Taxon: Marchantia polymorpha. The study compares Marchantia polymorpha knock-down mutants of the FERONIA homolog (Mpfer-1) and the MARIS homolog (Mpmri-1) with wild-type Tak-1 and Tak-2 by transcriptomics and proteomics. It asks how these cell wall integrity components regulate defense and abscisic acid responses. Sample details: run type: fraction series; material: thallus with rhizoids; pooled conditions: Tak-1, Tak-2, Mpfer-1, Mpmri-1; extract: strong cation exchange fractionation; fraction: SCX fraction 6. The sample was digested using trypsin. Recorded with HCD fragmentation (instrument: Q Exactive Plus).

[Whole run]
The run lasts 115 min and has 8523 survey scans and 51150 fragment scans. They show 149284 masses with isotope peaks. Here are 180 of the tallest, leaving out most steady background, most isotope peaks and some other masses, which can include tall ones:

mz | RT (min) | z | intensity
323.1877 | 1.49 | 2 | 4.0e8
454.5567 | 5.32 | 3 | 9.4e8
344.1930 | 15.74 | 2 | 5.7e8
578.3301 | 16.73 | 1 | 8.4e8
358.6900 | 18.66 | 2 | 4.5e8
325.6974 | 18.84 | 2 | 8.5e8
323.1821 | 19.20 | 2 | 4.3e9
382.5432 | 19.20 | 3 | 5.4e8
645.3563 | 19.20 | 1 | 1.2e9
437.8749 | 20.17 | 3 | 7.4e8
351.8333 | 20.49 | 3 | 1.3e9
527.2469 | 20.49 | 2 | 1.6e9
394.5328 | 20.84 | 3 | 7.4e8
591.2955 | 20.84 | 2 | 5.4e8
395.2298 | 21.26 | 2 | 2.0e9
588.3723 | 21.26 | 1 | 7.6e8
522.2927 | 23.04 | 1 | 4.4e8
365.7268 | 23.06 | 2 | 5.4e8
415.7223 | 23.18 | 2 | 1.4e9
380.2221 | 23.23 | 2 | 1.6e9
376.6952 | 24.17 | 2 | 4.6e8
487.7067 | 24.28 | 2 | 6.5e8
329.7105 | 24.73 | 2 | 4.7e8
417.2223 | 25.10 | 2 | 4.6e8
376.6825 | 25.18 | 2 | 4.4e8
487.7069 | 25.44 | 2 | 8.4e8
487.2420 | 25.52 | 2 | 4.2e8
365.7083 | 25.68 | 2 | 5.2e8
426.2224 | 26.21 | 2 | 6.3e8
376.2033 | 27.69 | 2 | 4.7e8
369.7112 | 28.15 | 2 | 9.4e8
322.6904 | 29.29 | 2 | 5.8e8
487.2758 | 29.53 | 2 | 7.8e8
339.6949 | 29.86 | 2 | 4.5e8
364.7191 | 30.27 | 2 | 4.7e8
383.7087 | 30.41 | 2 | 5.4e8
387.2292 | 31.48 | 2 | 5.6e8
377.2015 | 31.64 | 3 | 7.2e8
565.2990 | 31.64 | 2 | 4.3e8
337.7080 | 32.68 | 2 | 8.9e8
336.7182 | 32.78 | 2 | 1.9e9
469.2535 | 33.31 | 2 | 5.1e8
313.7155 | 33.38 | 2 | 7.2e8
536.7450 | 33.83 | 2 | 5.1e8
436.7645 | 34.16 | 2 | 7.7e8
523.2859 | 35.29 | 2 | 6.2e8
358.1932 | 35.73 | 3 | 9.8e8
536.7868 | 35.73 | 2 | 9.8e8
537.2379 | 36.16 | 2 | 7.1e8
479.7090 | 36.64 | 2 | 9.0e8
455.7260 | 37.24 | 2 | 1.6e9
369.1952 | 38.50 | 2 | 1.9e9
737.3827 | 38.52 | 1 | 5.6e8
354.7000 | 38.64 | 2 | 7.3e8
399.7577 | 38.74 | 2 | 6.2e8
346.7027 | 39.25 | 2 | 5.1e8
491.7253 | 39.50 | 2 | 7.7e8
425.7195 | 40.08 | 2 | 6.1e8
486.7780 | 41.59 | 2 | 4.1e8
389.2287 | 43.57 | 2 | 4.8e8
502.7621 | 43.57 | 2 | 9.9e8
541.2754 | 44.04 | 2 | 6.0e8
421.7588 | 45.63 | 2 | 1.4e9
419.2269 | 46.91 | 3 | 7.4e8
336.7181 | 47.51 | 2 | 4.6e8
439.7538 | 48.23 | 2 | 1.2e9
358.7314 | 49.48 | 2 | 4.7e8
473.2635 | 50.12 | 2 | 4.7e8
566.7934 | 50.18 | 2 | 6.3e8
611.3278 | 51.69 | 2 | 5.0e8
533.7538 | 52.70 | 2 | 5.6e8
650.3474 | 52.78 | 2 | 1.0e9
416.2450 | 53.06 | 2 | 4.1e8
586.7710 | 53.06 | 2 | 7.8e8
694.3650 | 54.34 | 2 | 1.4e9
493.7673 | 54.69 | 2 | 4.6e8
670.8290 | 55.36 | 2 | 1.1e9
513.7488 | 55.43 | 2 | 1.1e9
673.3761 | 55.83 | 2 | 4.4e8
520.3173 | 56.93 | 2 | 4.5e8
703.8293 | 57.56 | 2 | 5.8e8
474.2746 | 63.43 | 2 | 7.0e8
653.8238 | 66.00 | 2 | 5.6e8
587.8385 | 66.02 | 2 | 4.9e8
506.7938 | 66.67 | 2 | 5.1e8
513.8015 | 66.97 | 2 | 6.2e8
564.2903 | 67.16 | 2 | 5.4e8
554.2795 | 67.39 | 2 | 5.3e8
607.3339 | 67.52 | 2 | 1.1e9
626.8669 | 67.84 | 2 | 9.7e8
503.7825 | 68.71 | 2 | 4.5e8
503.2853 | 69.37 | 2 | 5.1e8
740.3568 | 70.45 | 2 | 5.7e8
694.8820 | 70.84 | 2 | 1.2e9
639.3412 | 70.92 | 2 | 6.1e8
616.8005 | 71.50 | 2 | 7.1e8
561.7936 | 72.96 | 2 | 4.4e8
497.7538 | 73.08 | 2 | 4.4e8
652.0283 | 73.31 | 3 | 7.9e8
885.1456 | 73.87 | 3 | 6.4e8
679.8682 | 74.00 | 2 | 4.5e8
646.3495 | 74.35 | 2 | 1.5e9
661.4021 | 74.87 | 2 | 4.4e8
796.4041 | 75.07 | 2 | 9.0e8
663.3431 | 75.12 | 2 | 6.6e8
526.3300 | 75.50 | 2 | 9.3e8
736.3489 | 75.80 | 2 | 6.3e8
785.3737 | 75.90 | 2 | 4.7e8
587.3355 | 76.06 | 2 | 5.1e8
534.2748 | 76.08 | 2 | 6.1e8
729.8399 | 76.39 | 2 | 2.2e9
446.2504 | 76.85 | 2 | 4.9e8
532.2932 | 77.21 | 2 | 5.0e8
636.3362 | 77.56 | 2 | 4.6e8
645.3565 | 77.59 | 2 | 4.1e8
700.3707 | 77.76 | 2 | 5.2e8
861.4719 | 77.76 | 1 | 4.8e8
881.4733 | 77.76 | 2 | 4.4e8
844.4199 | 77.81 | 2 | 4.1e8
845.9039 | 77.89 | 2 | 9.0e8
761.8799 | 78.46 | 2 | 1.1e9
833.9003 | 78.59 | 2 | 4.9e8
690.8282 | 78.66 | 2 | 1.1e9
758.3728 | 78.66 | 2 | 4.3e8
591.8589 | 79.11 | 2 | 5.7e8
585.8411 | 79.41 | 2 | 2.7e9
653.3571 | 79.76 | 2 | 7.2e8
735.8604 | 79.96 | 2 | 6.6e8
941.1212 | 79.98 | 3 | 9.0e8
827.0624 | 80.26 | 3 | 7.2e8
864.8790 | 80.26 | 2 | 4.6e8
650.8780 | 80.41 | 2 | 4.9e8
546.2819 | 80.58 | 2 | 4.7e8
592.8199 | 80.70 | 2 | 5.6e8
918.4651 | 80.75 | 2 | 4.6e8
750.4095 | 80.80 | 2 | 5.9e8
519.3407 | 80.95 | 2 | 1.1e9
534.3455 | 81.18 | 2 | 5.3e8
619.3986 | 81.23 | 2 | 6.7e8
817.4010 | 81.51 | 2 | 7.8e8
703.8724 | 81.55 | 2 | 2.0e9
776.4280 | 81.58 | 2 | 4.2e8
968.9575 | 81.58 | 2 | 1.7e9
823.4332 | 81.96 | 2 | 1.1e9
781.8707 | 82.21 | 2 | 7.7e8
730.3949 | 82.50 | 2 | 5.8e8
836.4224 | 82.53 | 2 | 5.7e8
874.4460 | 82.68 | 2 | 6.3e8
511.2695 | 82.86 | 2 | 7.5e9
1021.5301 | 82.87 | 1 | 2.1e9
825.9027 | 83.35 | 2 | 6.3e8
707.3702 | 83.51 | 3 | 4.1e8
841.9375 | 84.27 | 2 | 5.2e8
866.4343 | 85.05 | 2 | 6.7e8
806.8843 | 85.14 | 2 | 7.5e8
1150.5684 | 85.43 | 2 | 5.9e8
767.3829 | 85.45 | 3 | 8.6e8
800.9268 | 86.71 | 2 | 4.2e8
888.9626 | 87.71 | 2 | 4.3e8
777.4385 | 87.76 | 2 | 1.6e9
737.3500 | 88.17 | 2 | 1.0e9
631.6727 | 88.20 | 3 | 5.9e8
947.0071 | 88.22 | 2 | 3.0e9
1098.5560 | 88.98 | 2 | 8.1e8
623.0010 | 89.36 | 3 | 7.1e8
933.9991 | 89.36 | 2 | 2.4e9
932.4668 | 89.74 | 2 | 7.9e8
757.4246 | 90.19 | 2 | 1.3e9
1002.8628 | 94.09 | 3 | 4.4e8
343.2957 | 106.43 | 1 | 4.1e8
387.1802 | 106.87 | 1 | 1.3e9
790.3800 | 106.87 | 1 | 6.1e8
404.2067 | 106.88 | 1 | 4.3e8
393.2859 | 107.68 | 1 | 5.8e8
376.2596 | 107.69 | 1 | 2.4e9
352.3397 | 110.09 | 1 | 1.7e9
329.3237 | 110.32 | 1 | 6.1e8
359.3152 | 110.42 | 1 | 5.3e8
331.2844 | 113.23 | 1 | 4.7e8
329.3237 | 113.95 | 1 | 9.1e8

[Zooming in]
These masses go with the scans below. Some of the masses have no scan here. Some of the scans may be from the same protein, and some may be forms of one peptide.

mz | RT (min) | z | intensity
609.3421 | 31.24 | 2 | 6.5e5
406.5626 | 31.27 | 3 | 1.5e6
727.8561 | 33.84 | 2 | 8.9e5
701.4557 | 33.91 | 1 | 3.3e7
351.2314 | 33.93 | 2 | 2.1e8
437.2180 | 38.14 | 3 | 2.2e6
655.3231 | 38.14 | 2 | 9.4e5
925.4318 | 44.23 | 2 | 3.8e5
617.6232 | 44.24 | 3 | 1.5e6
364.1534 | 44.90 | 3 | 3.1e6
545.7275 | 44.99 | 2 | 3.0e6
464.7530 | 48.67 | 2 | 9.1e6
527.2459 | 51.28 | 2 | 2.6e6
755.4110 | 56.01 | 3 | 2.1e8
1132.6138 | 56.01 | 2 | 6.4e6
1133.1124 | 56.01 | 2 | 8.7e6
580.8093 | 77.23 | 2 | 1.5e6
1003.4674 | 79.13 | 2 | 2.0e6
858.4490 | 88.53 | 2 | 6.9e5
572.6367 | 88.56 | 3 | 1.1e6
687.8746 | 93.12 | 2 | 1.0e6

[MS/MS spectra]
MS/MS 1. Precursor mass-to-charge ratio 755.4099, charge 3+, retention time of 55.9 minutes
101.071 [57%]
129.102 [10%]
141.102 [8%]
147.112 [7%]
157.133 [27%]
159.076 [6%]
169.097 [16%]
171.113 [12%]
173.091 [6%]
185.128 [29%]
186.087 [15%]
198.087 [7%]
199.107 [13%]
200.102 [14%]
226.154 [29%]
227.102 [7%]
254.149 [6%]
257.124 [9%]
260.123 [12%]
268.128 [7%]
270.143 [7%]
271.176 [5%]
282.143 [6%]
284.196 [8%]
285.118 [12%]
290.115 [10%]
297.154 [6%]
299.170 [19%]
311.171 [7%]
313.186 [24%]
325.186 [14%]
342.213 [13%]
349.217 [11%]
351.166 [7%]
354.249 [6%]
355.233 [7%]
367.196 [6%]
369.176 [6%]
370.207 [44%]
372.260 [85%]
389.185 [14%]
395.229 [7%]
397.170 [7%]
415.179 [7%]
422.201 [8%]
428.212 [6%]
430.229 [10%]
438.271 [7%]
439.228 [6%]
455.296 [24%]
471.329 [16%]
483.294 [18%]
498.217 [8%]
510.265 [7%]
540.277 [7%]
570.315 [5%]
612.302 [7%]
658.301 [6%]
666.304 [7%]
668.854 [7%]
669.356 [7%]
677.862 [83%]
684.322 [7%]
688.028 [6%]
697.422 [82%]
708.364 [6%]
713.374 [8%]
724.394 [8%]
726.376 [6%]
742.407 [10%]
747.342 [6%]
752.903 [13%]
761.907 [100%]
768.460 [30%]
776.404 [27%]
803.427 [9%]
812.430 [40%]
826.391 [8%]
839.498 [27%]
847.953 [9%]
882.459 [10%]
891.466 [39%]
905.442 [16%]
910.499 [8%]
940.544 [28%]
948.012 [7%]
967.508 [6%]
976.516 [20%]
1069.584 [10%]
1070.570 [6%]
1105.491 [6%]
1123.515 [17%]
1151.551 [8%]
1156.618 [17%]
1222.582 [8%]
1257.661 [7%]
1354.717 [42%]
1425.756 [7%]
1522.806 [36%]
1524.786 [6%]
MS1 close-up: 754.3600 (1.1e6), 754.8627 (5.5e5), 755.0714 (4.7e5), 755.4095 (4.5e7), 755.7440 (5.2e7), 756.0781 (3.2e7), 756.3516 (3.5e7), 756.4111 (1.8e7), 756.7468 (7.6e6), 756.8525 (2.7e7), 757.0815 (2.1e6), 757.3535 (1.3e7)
Ions assigned:
147.112	y1 +K
372.260	y3 +PK
471.329	y4 +V
697.422	y6 +PE
349.217	y6++
768.460	y7 +A
839.498	y8 +A
940.544	y9 +T
1069.584	y10 +E
1156.618	y11 +S
1257.661	y12 +T
1354.717	y13 +P
677.862	y13++
1425.756	y14 +A
713.374	y14++
1522.806	y15 +P
761.907	y15++
812.430	y16++ +T
847.953	y17++ +A
891.466	y18++ +S
948.012	y19++ +I
976.516	y20++ +G
185.128	b2 +LA
313.186	b3 +Q
370.207	b4 +G
483.294	b5 +I
742.407	b8 +SAT
910.499	b10 +PA
129.102	y1-H2O
354.249	y3-H2O
355.233	y3-NH3
668.854	y13-H2O++
752.903	y15-H2O++
803.427	y16-H2O++
882.459	y18-H2O++
967.508	y20-H2O++
724.394	b8-H2O
157.133	a2
342.213	a4
455.296	a5
141.102	int PA-CO
159.076	int SA
169.097	int PA
171.113	int GI
173.091	int AT
186.087	int QG
199.107	int TP
200.102	int AQ
226.154	int PK
227.102	int PE
257.124	int AQG
260.123	int SAT
270.143	int ATP
299.170	int QGI
367.196	int TPAP
369.176	int AAPE
415.179	int PTSE
101.071	imm. Q
669.356	y13-H2O++ 13C
Candidate: LAQGISATPAPTSETAAPEVPKK, probability 99%
From: Ribosomal protein L19 (AXG93_1062s1260, A0A176W4P0)

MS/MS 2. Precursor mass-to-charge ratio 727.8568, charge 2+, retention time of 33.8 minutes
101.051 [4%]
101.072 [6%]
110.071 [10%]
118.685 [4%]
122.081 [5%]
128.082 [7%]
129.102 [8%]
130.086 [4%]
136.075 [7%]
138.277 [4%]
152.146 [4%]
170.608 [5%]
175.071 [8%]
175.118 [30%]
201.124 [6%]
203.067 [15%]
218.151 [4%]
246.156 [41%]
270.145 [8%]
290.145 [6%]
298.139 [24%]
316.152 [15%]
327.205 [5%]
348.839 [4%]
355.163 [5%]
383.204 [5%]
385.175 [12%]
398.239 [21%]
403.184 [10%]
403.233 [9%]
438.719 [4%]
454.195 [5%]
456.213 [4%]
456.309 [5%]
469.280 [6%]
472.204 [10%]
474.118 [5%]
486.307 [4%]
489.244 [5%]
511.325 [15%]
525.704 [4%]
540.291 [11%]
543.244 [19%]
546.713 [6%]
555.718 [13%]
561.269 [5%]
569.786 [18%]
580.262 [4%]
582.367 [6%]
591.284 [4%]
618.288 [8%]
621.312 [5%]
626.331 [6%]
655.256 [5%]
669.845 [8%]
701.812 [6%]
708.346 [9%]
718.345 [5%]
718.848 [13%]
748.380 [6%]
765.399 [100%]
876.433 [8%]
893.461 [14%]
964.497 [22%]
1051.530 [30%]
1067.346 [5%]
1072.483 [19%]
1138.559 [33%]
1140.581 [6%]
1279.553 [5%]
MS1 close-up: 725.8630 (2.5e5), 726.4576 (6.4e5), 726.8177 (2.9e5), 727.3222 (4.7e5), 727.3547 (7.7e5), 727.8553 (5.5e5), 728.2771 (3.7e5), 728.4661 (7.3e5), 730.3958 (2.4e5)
Ions assigned:
175.118	y1 +R
290.145	y2 +D
403.233	y3 +L
540.291	y4 +H
765.399	y6 +PQ
383.204	y6++
893.461	y7 +Q
964.497	y8 +A
1051.530	y9 +S
1138.559	y10 +S
569.786	y10++
626.331	y11++ +L
669.845	y12++ +S
203.067	b2 +DS
316.152	b3 +L
403.184	b4 +S
748.380	y6-NH3
876.433	y7-NH3
438.719	y7-NH3++
561.269	y10-NH3++
298.139	b3-H2O
385.175	b4-H2O
472.204	b5-H2O
543.244	b6-H2O
175.071	a2
718.345	precursor-H2O++
718.848	precursor-NH3++
201.124	int SL
101.072	imm. Q
110.071	imm. H
Candidate: DSLSSAQPQHLDR as its M+1 isotope, probability 99%
From: Nucleoporin Nup188 N-terminal subdomain III domain-containing protein (Mp_1g18700, A0AAF6ARN0)

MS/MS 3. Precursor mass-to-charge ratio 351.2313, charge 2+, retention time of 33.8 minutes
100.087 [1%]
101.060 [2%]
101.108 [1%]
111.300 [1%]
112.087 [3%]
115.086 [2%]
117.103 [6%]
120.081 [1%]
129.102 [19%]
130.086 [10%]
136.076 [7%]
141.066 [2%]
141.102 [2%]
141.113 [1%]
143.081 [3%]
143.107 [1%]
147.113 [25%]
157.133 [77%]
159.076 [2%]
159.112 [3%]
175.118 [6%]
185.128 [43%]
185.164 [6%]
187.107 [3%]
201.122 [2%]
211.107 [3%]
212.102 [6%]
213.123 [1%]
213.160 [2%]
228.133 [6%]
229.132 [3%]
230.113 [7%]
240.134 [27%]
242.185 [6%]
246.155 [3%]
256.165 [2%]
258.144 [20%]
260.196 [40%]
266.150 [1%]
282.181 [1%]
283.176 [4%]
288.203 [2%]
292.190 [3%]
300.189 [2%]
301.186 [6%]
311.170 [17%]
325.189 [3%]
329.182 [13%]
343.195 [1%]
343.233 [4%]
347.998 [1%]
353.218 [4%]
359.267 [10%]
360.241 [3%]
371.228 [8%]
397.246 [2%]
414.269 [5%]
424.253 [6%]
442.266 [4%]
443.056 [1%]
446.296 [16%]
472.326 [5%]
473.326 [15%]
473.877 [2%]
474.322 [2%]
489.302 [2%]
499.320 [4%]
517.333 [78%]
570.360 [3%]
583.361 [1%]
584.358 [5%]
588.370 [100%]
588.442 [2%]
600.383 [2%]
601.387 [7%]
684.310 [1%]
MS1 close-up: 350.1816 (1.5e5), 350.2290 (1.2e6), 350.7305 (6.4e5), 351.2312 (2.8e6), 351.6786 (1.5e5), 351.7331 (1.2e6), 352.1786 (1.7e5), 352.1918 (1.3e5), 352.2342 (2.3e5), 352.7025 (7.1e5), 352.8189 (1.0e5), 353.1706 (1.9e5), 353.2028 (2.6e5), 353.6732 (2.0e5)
Ions assigned:
147.113	y1 +K
260.196	y2 +L
359.267	y3 +V
446.296	y4 +S
517.333	y5 +A
588.370	y6 +A
185.128	b2 +LA
256.165	b3 +A
343.195	b4 +S
442.266	b5 +V
129.102	y1-H2O
130.086	y1-NH3
242.185	y2-H2O
499.320	y5-H2O
570.360	y6-H2O
325.189	b4-H2O
424.253	b5-H2O
157.133	a2
414.269	a5
115.086	int AA-CO
141.066	int AS-H2O
143.081	int AA
159.076	int AS
159.112	int SV-CO
185.164	int VL-CO
187.107	int SV
212.102	int AAS-H2O
213.160	int VL
230.113	int AAS
240.134	int ASV-H2O
258.144	int ASV
282.181	int SVL-H2O
300.189	int SVL
329.182	int AASV
371.228	int ASVL
101.108	imm. K
Candidate: LAASVLK, probability 99%
From: Ribosomal protein L19 (AXG93_1062s1260, A0A176W4P0)

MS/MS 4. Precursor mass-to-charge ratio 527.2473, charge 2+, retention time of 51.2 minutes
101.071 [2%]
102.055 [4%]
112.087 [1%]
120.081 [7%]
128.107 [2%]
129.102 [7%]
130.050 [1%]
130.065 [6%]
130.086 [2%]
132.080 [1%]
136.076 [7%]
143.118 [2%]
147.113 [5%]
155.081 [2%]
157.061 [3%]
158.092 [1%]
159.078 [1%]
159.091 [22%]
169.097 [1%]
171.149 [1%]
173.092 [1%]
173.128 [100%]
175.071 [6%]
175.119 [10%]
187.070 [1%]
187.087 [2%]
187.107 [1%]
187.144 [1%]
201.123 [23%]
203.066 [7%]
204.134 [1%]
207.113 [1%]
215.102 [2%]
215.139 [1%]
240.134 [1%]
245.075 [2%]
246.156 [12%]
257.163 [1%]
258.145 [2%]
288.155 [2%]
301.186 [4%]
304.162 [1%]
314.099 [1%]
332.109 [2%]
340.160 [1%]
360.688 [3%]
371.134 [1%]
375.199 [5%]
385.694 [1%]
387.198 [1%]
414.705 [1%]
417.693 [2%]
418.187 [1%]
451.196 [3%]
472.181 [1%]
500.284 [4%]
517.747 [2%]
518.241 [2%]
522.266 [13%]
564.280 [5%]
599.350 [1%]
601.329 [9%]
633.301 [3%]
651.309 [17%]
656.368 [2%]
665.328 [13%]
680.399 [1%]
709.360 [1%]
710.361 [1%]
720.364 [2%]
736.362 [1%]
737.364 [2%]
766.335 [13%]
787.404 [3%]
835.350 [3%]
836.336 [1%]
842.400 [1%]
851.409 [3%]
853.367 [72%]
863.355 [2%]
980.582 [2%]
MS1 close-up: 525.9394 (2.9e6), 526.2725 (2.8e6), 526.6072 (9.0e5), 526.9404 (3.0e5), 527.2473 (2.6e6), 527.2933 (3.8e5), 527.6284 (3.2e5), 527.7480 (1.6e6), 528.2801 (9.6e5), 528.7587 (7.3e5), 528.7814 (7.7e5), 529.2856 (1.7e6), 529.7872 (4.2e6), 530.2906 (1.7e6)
Ions assigned:
175.119	y1 +R
246.156	y2 +A
375.199	y3 +E
522.266	y4 +F
651.309	y5 +Q(deam)
766.335	y6 +D
853.367	y7 +S
201.123	b2 +SL
288.155	b3 +S
158.092	y1-NH3
633.301	y5-H2O
835.350	y7-H2O
836.336	y7-NH3
173.128	a2
518.241	precursor-H2O++
175.071	int SD-CO
203.066	int SD
245.075	int DQ(deam)
314.099	int SDQ(deam)-H2O
332.109	int SDQ(deam)
102.055	imm. E
112.087	imm. R-NH3
120.081	imm. F
Candidate: SLSDQ(deam)FEAR, probability 99%
From: Ribosomal protein L19 (AXG93_1062s1260, A0A176W4P0)

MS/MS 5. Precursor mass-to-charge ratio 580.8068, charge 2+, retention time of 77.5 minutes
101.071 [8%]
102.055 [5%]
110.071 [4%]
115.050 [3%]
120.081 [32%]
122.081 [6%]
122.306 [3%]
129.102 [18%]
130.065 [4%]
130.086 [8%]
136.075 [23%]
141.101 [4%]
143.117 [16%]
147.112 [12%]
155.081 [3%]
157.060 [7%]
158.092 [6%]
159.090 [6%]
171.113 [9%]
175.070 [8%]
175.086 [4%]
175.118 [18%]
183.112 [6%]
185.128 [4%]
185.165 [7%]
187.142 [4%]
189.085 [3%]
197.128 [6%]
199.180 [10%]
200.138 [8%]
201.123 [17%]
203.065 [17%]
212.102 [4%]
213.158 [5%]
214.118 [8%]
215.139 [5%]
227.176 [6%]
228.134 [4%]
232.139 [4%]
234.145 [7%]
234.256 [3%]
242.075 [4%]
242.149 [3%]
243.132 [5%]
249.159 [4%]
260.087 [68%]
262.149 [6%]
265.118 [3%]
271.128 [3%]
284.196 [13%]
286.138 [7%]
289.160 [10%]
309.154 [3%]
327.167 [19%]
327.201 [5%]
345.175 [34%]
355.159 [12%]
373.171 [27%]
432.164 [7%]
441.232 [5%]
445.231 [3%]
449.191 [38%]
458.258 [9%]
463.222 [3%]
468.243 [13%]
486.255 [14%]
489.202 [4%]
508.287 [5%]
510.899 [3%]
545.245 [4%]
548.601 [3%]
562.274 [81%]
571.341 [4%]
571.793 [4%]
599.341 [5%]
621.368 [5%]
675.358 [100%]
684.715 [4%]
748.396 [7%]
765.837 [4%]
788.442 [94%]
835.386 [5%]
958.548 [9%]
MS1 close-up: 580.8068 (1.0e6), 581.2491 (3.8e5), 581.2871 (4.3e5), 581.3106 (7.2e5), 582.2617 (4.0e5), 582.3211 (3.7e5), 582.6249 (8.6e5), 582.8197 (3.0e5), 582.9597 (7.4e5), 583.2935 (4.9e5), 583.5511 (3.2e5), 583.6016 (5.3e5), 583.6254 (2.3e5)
Ions assigned:
175.118	y1 +R
232.139	y2 +G
289.160	y3 +G
449.191	y4 +C(cam)
562.274	y5 +L
675.358	y6 +L
788.442	y7 +L
958.548	y9 +GL
203.065	b2 +SD
260.087	b3 +G
373.171	b4 +L
486.255	b5 +L
599.341	b6 +L
158.092	y1-NH3
432.164	y4-NH3
545.245	y5-NH3
242.075	b3-H2O
355.159	b4-H2O
468.243	b5-H2O
175.070	a2
345.175	a4
458.258	a5
571.341	a6
115.050	int GG
143.117	int GL-CO
171.113	int GL
199.180	int LL-CO
227.176	int LL
284.196	int GLL
286.138	int DGL
Candidate: SDGLLLLC(cam)GGR, probability 99%
From: Serine/threonine-protein phosphatase (MARPO_0018s0002, A0A2R6XFB0)

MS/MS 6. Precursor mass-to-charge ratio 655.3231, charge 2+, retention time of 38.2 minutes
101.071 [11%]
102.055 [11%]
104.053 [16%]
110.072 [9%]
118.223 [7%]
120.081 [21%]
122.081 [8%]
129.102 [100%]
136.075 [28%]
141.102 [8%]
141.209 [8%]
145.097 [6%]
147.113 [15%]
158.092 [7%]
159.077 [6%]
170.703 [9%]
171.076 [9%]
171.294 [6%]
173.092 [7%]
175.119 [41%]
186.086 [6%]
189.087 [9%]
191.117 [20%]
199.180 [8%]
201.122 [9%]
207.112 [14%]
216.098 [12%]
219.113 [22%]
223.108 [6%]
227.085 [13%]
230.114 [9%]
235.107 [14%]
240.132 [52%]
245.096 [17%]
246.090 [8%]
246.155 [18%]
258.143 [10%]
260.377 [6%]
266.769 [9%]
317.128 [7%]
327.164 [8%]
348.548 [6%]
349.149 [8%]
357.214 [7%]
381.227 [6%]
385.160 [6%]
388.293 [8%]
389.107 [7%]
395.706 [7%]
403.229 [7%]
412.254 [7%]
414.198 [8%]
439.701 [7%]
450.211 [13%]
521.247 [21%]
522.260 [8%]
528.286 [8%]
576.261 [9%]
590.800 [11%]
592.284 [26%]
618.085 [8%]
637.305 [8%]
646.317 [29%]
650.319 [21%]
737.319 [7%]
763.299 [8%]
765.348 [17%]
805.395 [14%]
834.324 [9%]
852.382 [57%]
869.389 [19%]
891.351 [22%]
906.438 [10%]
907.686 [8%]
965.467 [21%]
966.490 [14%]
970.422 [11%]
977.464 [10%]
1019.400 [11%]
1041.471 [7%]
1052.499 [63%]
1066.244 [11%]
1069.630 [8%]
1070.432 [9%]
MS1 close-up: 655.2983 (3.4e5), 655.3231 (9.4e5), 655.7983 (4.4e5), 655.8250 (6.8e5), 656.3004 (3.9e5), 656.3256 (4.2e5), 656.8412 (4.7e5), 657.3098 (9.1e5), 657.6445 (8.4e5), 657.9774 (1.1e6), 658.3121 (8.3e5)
Against scan 4, this peptide measures about 256.15 Da heavier. Shared peaks include scan 4's y1, y2 and y4.
Ions assigned:
175.119	y1 +R
246.155	y2 +A
522.260	y4 +FE
650.319	y5 +Q
765.348	y6 +D
852.382	y7 +S
965.467	y8 +L
1052.499	y9 +S
590.800	y10++ +K
258.143	b2 +EK
158.092	y1-NH3
240.132	b2-H2O
327.164	b3-H2O
102.055	a1
646.317	precursor-H2O++
101.071	imm. Q
120.081	imm. F
Candidate: EKSLSDQFEAR, probability 99%
From: Ribosomal protein L19 (AXG93_1062s1260, A0A176W4P0)

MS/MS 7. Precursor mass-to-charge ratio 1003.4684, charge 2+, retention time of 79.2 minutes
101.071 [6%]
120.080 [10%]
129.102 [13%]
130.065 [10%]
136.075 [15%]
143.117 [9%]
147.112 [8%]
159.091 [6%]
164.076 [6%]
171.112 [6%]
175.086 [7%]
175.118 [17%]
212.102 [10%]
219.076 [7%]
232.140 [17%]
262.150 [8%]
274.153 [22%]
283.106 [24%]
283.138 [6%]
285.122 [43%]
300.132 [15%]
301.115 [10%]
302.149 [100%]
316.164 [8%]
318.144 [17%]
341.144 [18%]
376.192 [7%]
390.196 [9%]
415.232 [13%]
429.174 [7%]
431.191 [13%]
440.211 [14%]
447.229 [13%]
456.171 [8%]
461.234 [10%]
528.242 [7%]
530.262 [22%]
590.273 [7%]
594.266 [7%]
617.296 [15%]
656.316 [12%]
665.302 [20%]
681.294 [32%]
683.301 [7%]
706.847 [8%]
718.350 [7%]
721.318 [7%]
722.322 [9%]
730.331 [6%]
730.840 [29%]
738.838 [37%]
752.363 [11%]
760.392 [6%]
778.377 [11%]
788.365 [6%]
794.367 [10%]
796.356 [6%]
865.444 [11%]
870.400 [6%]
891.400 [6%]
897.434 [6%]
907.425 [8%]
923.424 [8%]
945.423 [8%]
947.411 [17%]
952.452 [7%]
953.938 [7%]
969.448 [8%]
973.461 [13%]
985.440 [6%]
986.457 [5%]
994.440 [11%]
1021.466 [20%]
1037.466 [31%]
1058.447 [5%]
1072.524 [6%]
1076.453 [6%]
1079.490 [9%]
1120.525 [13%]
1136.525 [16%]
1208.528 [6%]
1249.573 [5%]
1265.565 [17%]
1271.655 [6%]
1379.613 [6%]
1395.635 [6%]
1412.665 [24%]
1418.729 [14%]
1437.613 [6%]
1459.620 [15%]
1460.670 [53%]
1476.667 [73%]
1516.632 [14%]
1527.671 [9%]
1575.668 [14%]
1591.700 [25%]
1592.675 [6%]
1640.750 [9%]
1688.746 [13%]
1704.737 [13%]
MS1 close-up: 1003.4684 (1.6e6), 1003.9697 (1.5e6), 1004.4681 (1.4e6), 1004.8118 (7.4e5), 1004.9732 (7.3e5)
Ions assigned:
175.118	y1 +R
262.150	y2 +S
376.192	y3 +N
447.229	y4 +A
594.266	y5 +M(ox)
681.294	y6 +S
923.424	y8 +EI
1037.466	y9 +N
1136.525	y10 +V
1265.565	y11 +E
1379.613	y12 +N
1476.667	y13 +P
738.838	y13++
1591.700	y14 +D
796.356	y14++
953.938	y16++ +W(ox)L
302.149	b2 +VW(ox)
415.232	b3 +L
530.262	b4 +D
870.400	b7 +PNE
1412.665	b12
617.296	y6-CH4SO
973.461	y9-CH4SO
730.331	y13-NH3++
945.423	y16-NH3++
952.452	b8-NH3
1395.635	b12-NH3
274.153	a2
212.102	int PN
316.164	int W(ox)L
341.144	int PNE
431.191	int W(ox)LD
440.211	int LDPN
456.171	int DPNE
528.242	int W(ox)LDP
683.301	int PNEVNE
159.091	imm. W
Candidate: VW(ox)LDPNEVNEISM(ox)ANSR, probability 90%
From: Ribosomal protein L19 (AXG93_1062s1260, A0A176W4P0)

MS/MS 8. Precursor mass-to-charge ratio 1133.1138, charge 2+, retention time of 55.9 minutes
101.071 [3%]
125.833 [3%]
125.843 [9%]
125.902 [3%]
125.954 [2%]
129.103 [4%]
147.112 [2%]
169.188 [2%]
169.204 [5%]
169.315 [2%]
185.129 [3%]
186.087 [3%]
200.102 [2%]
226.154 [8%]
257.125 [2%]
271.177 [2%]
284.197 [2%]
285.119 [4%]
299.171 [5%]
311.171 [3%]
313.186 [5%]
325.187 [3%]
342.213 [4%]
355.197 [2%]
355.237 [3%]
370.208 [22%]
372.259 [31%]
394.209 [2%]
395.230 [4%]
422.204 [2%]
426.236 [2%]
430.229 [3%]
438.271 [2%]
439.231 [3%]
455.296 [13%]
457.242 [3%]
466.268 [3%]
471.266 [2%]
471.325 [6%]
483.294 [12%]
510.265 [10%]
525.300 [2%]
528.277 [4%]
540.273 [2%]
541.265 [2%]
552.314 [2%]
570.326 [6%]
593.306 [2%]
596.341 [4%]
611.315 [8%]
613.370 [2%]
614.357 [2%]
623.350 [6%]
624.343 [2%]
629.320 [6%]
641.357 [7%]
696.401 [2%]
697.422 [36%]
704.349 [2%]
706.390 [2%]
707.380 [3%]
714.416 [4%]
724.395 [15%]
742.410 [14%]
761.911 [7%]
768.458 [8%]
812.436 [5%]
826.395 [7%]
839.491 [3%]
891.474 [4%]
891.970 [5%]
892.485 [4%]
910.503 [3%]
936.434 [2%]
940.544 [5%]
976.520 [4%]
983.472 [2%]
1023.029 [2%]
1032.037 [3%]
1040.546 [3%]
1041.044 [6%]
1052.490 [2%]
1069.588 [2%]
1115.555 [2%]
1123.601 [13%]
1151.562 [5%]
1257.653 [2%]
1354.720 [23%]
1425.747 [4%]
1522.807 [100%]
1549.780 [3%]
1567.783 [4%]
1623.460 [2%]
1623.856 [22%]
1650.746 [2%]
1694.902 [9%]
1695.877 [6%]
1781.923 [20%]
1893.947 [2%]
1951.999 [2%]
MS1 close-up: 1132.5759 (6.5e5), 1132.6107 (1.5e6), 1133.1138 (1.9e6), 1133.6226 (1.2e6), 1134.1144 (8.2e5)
Ions assigned:
147.112	y1 +K
372.259	y3 +PK
471.325	y4 +V
697.422	y6 +PE
768.458	y7 +A
839.491	y8 +A
940.544	y9 +T
1069.588	y10 +E
1257.653	y12 +TS
1354.720	y13 +P
1522.807	y15 +PA
761.911	y15++
1623.856	y16 +T
812.436	y16++
1694.902	y17 +A
1781.923	y18 +S
891.474	y18++
1951.999	y20 +GI
976.520	y20++
1040.546	y21++ +Q
185.129	b2 +LA
313.186	b3 +Q
370.208	b4 +G
483.294	b5 +I
570.326	b6 +S
641.357	b7 +A
742.410	b8 +T
910.503	b10 +PA
1425.747	b15
1567.783	b17 +AA
129.103	y1-H2O
355.237	y3-NH3
1032.037	y21-NH3++
466.268	b5-NH3
552.314	b6-H2O
623.350	b7-H2O
624.343	b7-NH3
724.395	b8-H2O
892.485	b10-H2O
1549.780	b17-H2O
342.213	a4
455.296	a5
714.416	a8
1123.601	precursor-H2O++
186.087	int QG
200.102	int AQ
226.154	int PK
257.125	int AQG
299.171	int QGI
101.071	imm. Q
891.970	y18++ 13C
1041.044	y21++ 13C
Candidate: LAQGISATPAPTSETAAPEVPKK as its M+1 isotope, probability 99%
From: Ribosomal protein L19 (AXG93_1062s1260, A0A176W4P0)

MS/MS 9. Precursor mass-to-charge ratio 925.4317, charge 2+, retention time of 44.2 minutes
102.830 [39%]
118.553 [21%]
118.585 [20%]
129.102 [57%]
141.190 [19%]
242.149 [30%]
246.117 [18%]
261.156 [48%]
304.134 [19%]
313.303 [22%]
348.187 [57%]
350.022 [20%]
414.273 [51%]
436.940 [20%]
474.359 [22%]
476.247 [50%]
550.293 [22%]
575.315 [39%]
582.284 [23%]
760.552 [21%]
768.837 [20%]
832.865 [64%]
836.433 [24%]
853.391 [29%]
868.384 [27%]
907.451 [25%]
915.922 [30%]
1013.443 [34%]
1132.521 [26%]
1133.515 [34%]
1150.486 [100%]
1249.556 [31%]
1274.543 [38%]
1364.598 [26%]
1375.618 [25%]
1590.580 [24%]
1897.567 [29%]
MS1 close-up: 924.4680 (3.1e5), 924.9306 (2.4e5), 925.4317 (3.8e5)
Ions assigned:
261.156	y2 +NK
348.187	y3 +S
476.247	y4 +Q
575.315	y5 +V
853.391	y7 +YD
1013.443	y8 +C(cam)
1150.486	y9 +H
1249.556	y10 +V
1364.598	y11 +D
768.837	y13++ +TA
832.865	y15++ +GA
868.384	y16++ +A
242.149	b3 +LAG
836.433	b9
1274.543	b12 +C(cam)YD
129.102	y1-H2O
582.284	b7-H2O
915.922	precursor-H2O++
Candidate: LAGATADVHC(cam)YDVQSNK as its M+1 isotope, probability 99%
From: a variant or close relative of Serine/threonine-protein phosphatase (MARPO_0018s0002, A0A2R6XFB0)

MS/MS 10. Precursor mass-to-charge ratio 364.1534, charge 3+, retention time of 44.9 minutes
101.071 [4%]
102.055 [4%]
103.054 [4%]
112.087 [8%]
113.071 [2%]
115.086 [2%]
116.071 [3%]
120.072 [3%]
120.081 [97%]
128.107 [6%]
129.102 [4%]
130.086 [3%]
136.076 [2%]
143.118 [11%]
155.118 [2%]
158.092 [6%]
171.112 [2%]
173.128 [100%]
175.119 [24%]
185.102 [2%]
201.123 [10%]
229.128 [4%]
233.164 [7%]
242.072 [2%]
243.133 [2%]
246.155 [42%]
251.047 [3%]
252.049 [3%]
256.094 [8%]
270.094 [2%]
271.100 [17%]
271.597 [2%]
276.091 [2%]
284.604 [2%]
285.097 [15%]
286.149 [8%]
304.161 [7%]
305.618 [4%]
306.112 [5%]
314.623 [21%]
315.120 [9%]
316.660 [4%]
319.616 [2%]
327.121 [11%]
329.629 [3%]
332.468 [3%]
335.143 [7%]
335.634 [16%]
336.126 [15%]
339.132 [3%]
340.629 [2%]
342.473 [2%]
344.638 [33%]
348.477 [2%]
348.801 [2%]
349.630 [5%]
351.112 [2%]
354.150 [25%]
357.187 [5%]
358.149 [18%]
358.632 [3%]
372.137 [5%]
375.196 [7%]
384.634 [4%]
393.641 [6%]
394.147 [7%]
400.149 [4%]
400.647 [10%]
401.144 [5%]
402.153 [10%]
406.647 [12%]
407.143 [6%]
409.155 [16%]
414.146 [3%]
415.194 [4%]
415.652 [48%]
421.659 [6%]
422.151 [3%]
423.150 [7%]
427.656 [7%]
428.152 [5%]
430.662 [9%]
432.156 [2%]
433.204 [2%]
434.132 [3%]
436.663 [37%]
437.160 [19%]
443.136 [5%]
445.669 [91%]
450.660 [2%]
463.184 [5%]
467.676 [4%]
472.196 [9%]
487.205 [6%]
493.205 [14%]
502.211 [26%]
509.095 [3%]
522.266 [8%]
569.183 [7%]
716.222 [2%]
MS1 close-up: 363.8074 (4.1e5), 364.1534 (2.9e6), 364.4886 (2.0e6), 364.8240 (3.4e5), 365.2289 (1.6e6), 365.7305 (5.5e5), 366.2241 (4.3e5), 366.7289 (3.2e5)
Relative to scan 4, the neutral mass is about 36.96 Da heavier. Shared peaks include scan 4's b2, y1, y2, y3 and y4.
Ions assigned:
175.119	y1 +R
246.155	y2 +A
375.196	y3 +E
522.266	y4 +F
402.153	y6++ +D(ca)Q
445.669	y7++ +S
502.211	y8++ +L
335.143	y8+++
201.123	b2 +SL
569.183	b5 +SD(ca)Q
158.092	y1-NH3
229.128	y2-NH3
357.187	y3-H2O
316.660	y5-H2O++
393.641	y6-NH3++
436.663	y7-H2O++
437.160	y7-NH3++
493.205	y8-H2O++
173.128	a2
358.149	precursor-H2O+++
101.071	imm. Q
102.055	imm. E
112.087	imm. R-NH3
120.081	imm. F
Candidate: SLSDQFEAR with a calcium ion in place of two protons (+37.947 Da) (unlocalised), probability 90%
From: Ribosomal protein L19 (AXG93_1062s1260, A0A176W4P0)

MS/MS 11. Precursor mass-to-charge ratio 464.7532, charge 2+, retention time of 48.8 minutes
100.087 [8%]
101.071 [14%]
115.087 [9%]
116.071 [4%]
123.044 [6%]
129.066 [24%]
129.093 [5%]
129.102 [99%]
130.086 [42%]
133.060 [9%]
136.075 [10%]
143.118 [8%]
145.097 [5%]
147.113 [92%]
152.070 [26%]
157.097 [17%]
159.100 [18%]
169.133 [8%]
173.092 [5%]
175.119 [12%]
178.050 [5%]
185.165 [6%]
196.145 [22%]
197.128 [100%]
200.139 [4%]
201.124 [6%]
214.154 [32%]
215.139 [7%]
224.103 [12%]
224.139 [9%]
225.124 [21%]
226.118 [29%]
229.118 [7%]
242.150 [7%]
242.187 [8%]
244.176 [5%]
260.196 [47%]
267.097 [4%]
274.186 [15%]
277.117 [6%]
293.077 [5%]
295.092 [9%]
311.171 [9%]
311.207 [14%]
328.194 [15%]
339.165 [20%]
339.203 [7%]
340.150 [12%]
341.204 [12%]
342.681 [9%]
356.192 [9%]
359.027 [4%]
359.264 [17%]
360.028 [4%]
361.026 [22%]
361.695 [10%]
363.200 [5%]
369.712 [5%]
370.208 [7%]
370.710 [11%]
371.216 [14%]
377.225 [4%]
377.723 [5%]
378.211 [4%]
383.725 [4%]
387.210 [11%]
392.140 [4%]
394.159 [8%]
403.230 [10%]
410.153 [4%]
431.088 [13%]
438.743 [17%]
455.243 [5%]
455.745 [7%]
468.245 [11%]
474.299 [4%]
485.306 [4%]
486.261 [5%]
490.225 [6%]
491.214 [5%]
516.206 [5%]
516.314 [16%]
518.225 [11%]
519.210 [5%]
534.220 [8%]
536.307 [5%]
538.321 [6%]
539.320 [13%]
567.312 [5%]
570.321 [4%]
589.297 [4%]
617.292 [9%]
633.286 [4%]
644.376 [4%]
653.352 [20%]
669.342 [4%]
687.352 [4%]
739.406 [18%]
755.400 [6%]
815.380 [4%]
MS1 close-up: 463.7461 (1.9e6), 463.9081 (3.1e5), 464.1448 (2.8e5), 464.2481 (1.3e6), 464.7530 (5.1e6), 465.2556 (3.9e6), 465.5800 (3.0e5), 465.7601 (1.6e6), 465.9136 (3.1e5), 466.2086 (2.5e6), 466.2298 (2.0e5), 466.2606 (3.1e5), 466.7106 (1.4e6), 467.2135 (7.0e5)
Ions assigned: nothing assigned
Candidate: not identified

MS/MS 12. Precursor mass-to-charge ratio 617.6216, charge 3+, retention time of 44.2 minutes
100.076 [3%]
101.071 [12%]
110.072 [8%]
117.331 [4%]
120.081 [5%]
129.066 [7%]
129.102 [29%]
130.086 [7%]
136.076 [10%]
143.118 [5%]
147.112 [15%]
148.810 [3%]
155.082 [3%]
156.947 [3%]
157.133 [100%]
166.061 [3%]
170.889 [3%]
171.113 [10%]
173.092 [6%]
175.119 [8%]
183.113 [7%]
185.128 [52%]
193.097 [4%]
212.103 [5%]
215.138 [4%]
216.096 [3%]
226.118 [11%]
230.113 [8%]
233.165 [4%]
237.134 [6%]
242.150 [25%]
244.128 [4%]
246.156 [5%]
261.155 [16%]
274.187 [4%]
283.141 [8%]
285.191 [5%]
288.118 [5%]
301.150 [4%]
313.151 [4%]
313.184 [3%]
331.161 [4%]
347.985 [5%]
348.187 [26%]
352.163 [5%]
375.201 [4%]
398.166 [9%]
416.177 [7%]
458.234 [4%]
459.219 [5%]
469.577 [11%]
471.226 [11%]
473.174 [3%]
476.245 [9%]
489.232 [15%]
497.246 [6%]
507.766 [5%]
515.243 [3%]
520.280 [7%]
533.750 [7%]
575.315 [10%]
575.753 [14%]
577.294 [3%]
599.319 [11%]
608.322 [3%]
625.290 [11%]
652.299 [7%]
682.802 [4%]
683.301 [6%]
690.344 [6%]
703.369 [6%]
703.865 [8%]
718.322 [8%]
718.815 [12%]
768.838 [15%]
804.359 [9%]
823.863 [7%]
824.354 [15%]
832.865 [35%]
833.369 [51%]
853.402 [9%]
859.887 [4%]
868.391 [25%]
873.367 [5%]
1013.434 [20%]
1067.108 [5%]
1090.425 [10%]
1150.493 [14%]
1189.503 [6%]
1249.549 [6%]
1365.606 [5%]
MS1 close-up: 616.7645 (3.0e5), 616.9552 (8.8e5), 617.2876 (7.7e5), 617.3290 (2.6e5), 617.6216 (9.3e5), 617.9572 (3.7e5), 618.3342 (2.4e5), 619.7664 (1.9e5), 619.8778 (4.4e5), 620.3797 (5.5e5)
Ions assigned:
147.112	y1 +K
261.155	y2 +N
348.187	y3 +S
476.245	y4 +Q
575.315	y5 +V
690.344	y6 +D
853.402	y7 +Y
1013.434	y8 +C(cam)
1150.493	y9 +H
575.753	y9++
1249.549	y10 +V
625.290	y10++
682.802	y11++ +D
718.322	y12++ +A
768.838	y13++ +T
804.359	y14++ +A
832.865	y15++ +G
868.391	y16++ +A
185.128	b2 +LA
242.150	b3 +G
313.184	b4 +A
129.102	y1-H2O
130.086	y1-NH3
244.128	y2-NH3
331.161	y3-NH3
458.234	y4-H2O
459.219	y4-NH3
230.113	y4-NH3++
823.863	y15-H2O++
824.354	y15-NH3++
157.133	a2
285.191	a4
129.066	int AG
155.082	int AT-H2O
173.092	int AT
216.096	int QS
237.134	int VH
288.118	int TAD
301.150	int AGAT
352.163	int DVH
101.071	imm. Q
110.072	imm. H
136.076	imm. Y
683.301	y11++ 13C
833.369	y15++ 13C
Candidate: LAGATADVHC(cam)YDVQSNK as its M+2 isotope, probability 90%
From: a variant or close relative of Serine/threonine-protein phosphatase (MARPO_0018s0002, A0A2R6XFB0)

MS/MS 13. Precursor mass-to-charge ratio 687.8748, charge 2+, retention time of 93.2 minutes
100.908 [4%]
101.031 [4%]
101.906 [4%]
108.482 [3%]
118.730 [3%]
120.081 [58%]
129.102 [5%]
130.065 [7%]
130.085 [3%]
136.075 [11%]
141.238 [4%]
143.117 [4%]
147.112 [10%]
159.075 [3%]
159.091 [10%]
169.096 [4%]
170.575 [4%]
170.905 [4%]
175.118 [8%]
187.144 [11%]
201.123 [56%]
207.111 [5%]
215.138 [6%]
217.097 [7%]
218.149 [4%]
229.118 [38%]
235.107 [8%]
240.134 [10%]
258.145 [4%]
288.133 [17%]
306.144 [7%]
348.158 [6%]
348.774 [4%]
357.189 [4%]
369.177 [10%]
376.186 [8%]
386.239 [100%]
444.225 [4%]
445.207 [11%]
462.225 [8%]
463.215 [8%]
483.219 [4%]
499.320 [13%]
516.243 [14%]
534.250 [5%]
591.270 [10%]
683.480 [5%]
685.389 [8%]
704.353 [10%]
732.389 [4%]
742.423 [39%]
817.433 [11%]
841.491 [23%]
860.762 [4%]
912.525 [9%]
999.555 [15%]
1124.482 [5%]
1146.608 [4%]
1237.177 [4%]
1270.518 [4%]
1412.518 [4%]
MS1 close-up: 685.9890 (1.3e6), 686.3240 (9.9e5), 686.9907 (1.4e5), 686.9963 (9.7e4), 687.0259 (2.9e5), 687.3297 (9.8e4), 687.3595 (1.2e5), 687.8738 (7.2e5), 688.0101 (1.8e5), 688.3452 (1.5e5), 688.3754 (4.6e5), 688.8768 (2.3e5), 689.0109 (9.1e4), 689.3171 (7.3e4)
Ions assigned:
147.112	y1 +K
218.149	y2 +A
386.239	y4 +PA
499.320	y5 +I
742.423	y7 +GW
841.491	y8 +V
912.525	y9 +A
999.555	y10 +S
1146.608	y11 +F
229.118	b2 +DI
376.186	b3 +F
463.215	b4 +S
534.250	b5 +A
129.102	y1-H2O
130.085	y1-NH3
445.207	b4-H2O
516.243	b5-H2O
201.123	a2
159.075	int SA
169.096	int PA
207.111	int FS-CO
217.097	int FS-H2O
235.107	int FS
240.134	int PAA
258.145	int SAV
288.133	int FSA-H2O
306.144	int FSA
357.189	int GWI
120.081	imm. F
159.091	imm. W
Candidate: DIFSAVGWIPAAK, probability 99%
From: Major facilitator superfamily (MFS) profile domain-containing protein (AXG93_2202s1010, A0A176W6J6)

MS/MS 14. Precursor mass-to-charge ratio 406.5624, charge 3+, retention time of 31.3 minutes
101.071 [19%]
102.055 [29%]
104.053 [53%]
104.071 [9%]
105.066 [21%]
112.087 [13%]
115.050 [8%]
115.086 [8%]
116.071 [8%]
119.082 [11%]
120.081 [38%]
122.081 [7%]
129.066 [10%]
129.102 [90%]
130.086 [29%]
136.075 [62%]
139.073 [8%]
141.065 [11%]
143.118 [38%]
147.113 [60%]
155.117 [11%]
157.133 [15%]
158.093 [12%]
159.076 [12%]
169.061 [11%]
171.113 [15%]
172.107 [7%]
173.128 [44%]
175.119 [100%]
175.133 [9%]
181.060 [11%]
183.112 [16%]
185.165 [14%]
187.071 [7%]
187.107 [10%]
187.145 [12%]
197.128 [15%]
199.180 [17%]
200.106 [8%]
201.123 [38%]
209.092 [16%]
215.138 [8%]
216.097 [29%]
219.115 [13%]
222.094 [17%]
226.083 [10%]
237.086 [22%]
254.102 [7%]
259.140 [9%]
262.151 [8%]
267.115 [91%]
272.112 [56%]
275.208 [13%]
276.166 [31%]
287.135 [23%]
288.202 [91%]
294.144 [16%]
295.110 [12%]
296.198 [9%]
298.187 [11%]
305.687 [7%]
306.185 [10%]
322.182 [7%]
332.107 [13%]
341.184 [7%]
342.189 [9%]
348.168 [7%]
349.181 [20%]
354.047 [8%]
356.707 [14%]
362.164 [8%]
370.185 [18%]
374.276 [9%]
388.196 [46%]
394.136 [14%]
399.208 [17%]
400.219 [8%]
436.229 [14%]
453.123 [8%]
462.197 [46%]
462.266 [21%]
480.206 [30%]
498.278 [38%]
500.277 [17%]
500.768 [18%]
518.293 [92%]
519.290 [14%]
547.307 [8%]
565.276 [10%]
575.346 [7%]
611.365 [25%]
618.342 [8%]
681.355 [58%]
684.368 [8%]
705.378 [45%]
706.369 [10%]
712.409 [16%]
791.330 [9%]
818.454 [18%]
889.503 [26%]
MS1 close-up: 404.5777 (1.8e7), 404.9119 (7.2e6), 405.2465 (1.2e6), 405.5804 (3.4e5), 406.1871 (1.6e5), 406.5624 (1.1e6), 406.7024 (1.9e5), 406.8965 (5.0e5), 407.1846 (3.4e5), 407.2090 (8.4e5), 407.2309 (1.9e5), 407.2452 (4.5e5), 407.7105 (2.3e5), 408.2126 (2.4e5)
Ions assigned:
147.113	y1 +K
275.208	y2 +K
374.276	y3 +V
618.342	y5 +DE
705.378	y6 +S
818.454	y7 +I
889.503	y8 +A
201.123	b2 +LS
400.219	b4 +QA
129.102	y1-H2O
130.086	y1-NH3
500.277	y9-H2O++
500.768	y9-NH3++
183.112	b2-H2O
173.128	a2
101.071	imm. Q
102.055	imm. E
Candidate: LSQAISDEVKK, probability 99%
From: Nucleoporin Nup188 N-terminal subdomain III domain-containing protein (Mp_1g18700, A0AAF6ARN0)

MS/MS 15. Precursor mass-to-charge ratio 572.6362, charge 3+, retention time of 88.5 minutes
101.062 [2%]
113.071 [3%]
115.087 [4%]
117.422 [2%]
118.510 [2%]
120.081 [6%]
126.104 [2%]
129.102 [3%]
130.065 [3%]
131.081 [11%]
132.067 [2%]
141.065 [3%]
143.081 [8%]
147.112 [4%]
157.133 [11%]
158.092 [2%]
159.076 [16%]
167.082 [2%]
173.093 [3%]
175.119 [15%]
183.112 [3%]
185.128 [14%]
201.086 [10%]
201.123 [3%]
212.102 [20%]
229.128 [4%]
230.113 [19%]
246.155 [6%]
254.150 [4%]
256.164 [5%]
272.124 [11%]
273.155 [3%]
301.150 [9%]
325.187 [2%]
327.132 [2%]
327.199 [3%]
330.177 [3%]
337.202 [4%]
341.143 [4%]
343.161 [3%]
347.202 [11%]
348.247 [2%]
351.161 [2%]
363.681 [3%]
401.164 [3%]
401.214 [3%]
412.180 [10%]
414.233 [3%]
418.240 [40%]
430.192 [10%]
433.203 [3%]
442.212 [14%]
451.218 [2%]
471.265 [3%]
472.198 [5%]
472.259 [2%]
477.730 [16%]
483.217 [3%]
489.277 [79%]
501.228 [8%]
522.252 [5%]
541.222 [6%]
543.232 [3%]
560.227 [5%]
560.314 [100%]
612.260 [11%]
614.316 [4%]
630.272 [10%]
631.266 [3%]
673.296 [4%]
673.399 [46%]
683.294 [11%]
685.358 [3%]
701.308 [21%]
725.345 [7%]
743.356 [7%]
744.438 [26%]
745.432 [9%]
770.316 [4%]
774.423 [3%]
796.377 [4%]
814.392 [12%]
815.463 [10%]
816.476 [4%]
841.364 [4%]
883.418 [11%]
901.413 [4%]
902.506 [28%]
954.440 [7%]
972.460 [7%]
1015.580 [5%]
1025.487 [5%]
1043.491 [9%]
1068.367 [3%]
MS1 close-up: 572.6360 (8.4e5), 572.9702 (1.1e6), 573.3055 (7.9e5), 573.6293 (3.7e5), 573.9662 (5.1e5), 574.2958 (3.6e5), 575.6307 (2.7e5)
Ions assigned:
175.119	y1 +R
246.155	y2 +A
347.202	y3 +T
418.240	y4 +A
489.277	y5 +A
560.314	y6 +A
673.399	y7 +L
337.202	y7++
744.438	y8 +A
902.506	y10 +SA
1015.580	y11 +I
159.076	b2 +AS
230.113	b3 +A
301.150	b4 +A
430.192	b5 +E
501.228	b6 +A
630.272	b7 +E
701.308	b8 +A
814.392	b9 +I
972.460	b11 +SA
1043.491	b12 +A
158.092	y1-NH3
229.128	y2-NH3
330.177	y3-NH3
401.214	y4-NH3
471.265	y5-H2O
141.065	b2-H2O
212.102	b3-H2O
412.180	b5-H2O
483.217	b6-H2O
612.260	b7-H2O
683.294	b8-H2O
796.377	b9-H2O
883.418	b10-H2O
1025.487	b12-H2O
131.081	a2
273.155	a4
115.087	int AA-CO
143.081	int AA
157.133	int AI-CO
173.093	int AT
183.112	int IS-H2O
185.128	int AI
201.086	int AE
201.123	int IS
256.164	int AAL
272.124	int AAE
343.161	int AAEA
401.164	int AEAE
Candidate: ASAAEAEAISAALAAATAR, probability 99%
From: Serine/threonine-protein phosphatase (MARPO_0018s0002, A0A2R6XFB0)

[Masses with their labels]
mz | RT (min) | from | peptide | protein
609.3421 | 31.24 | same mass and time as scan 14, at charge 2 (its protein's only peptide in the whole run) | LSQAISDEVKK | Nucleoporin Nup188 N-terminal subdomain III domain-containing protein (A0AAF6ARN0) (rests on one peptide)
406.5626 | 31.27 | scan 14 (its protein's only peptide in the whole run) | LSQAISDEVKK | Nucleoporin Nup188 N-terminal subdomain III domain-containing protein (A0AAF6ARN0) (rests on one peptide)
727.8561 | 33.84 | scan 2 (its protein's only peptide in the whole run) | DSLSSAQPQHLDR as its M+1 isotope | Nucleoporin Nup188 N-terminal subdomain III domain-containing protein (A0AAF6ARN0) (rests on one peptide)
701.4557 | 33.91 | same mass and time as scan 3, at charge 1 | LAASVLK | Ribosomal protein L19 (A0A176W4P0)
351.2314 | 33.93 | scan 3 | LAASVLK | Ribosomal protein L19 (A0A176W4P0)
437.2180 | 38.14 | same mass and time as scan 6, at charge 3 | EKSLSDQFEAR | Ribosomal protein L19 (A0A176W4P0)
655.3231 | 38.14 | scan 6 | EKSLSDQFEAR | Ribosomal protein L19 (A0A176W4P0)
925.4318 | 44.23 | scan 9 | LAGATADVHC(cam)YDVQSNK as its M+1 isotope | a variant or close relative of Serine/threonine-protein phosphatase (A0A2R6XFB0)
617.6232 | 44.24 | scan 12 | LAGATADVHC(cam)YDVQSNK as its M+2 isotope | a variant or close relative of Serine/threonine-protein phosphatase (A0A2R6XFB0)
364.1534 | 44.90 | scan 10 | SLSDQFEAR, carrying a calcium ion in place of two protons (+37.947 Da) at an undetermined site | Ribosomal protein L19 (A0A176W4P0)
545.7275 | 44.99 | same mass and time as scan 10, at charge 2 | SLSDQFEAR with a calcium ion in place of two protons (+37.947 Da); the site is not settled | Ribosomal protein L19 (A0A176W4P0)
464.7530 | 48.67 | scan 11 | unknown | -
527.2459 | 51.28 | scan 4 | SLSDQ(deam)FEAR | Ribosomal protein L19 (A0A176W4P0)
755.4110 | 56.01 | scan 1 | LAQGISATPAPTSETAAPEVPKK | Ribosomal protein L19 (A0A176W4P0)
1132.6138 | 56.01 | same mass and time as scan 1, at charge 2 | LAQGISATPAPTSETAAPEVPKK | Ribosomal protein L19 (A0A176W4P0)
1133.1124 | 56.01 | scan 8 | LAQGISATPAPTSETAAPEVPKK as its M+1 isotope | Ribosomal protein L19 (A0A176W4P0)
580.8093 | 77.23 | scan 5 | SDGLLLLC(cam)GGR | Serine/threonine-protein phosphatase (A0A2R6XFB0)
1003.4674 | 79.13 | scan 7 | VW(ox)LDPNEVNEISM(ox)ANSR | Ribosomal protein L19 (A0A176W4P0)
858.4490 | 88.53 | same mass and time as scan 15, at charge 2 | ASAAEAEAISAALAAATAR | Serine/threonine-protein phosphatase (A0A2R6XFB0)
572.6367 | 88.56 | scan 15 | ASAAEAEAISAALAAATAR | Serine/threonine-protein phosphatase (A0A2R6XFB0)
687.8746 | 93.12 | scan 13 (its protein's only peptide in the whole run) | DIFSAVGWIPAAK | Major facilitator superfamily (MFS) profile domain-containing protein (A0A176W6J6) (rests on one peptide)

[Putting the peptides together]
- Scans 1, 3, 4, 6, 7, 8 and 10: 5 peptides of Ribosomal protein L19 (AXG93_1062s1260, A0A176W4P0). These scans cover residues 10-16, 22-38, 152-162 and 181-203 of its 206 residues.
- Scans 2 and 14: 2 peptides of Nucleoporin Nup188 N-terminal subdomain III domain-containing protein (Mp_1g18700, A0AAF6ARN0). These scans cover residues 189-199 and 215-227 of its 2067 residues.
- Scans 5, 9, 12 and 15: 3 peptides of Serine/threonine-protein phosphatase (MARPO_0018s0002, A0A2R6XFB0) or of its close relatives.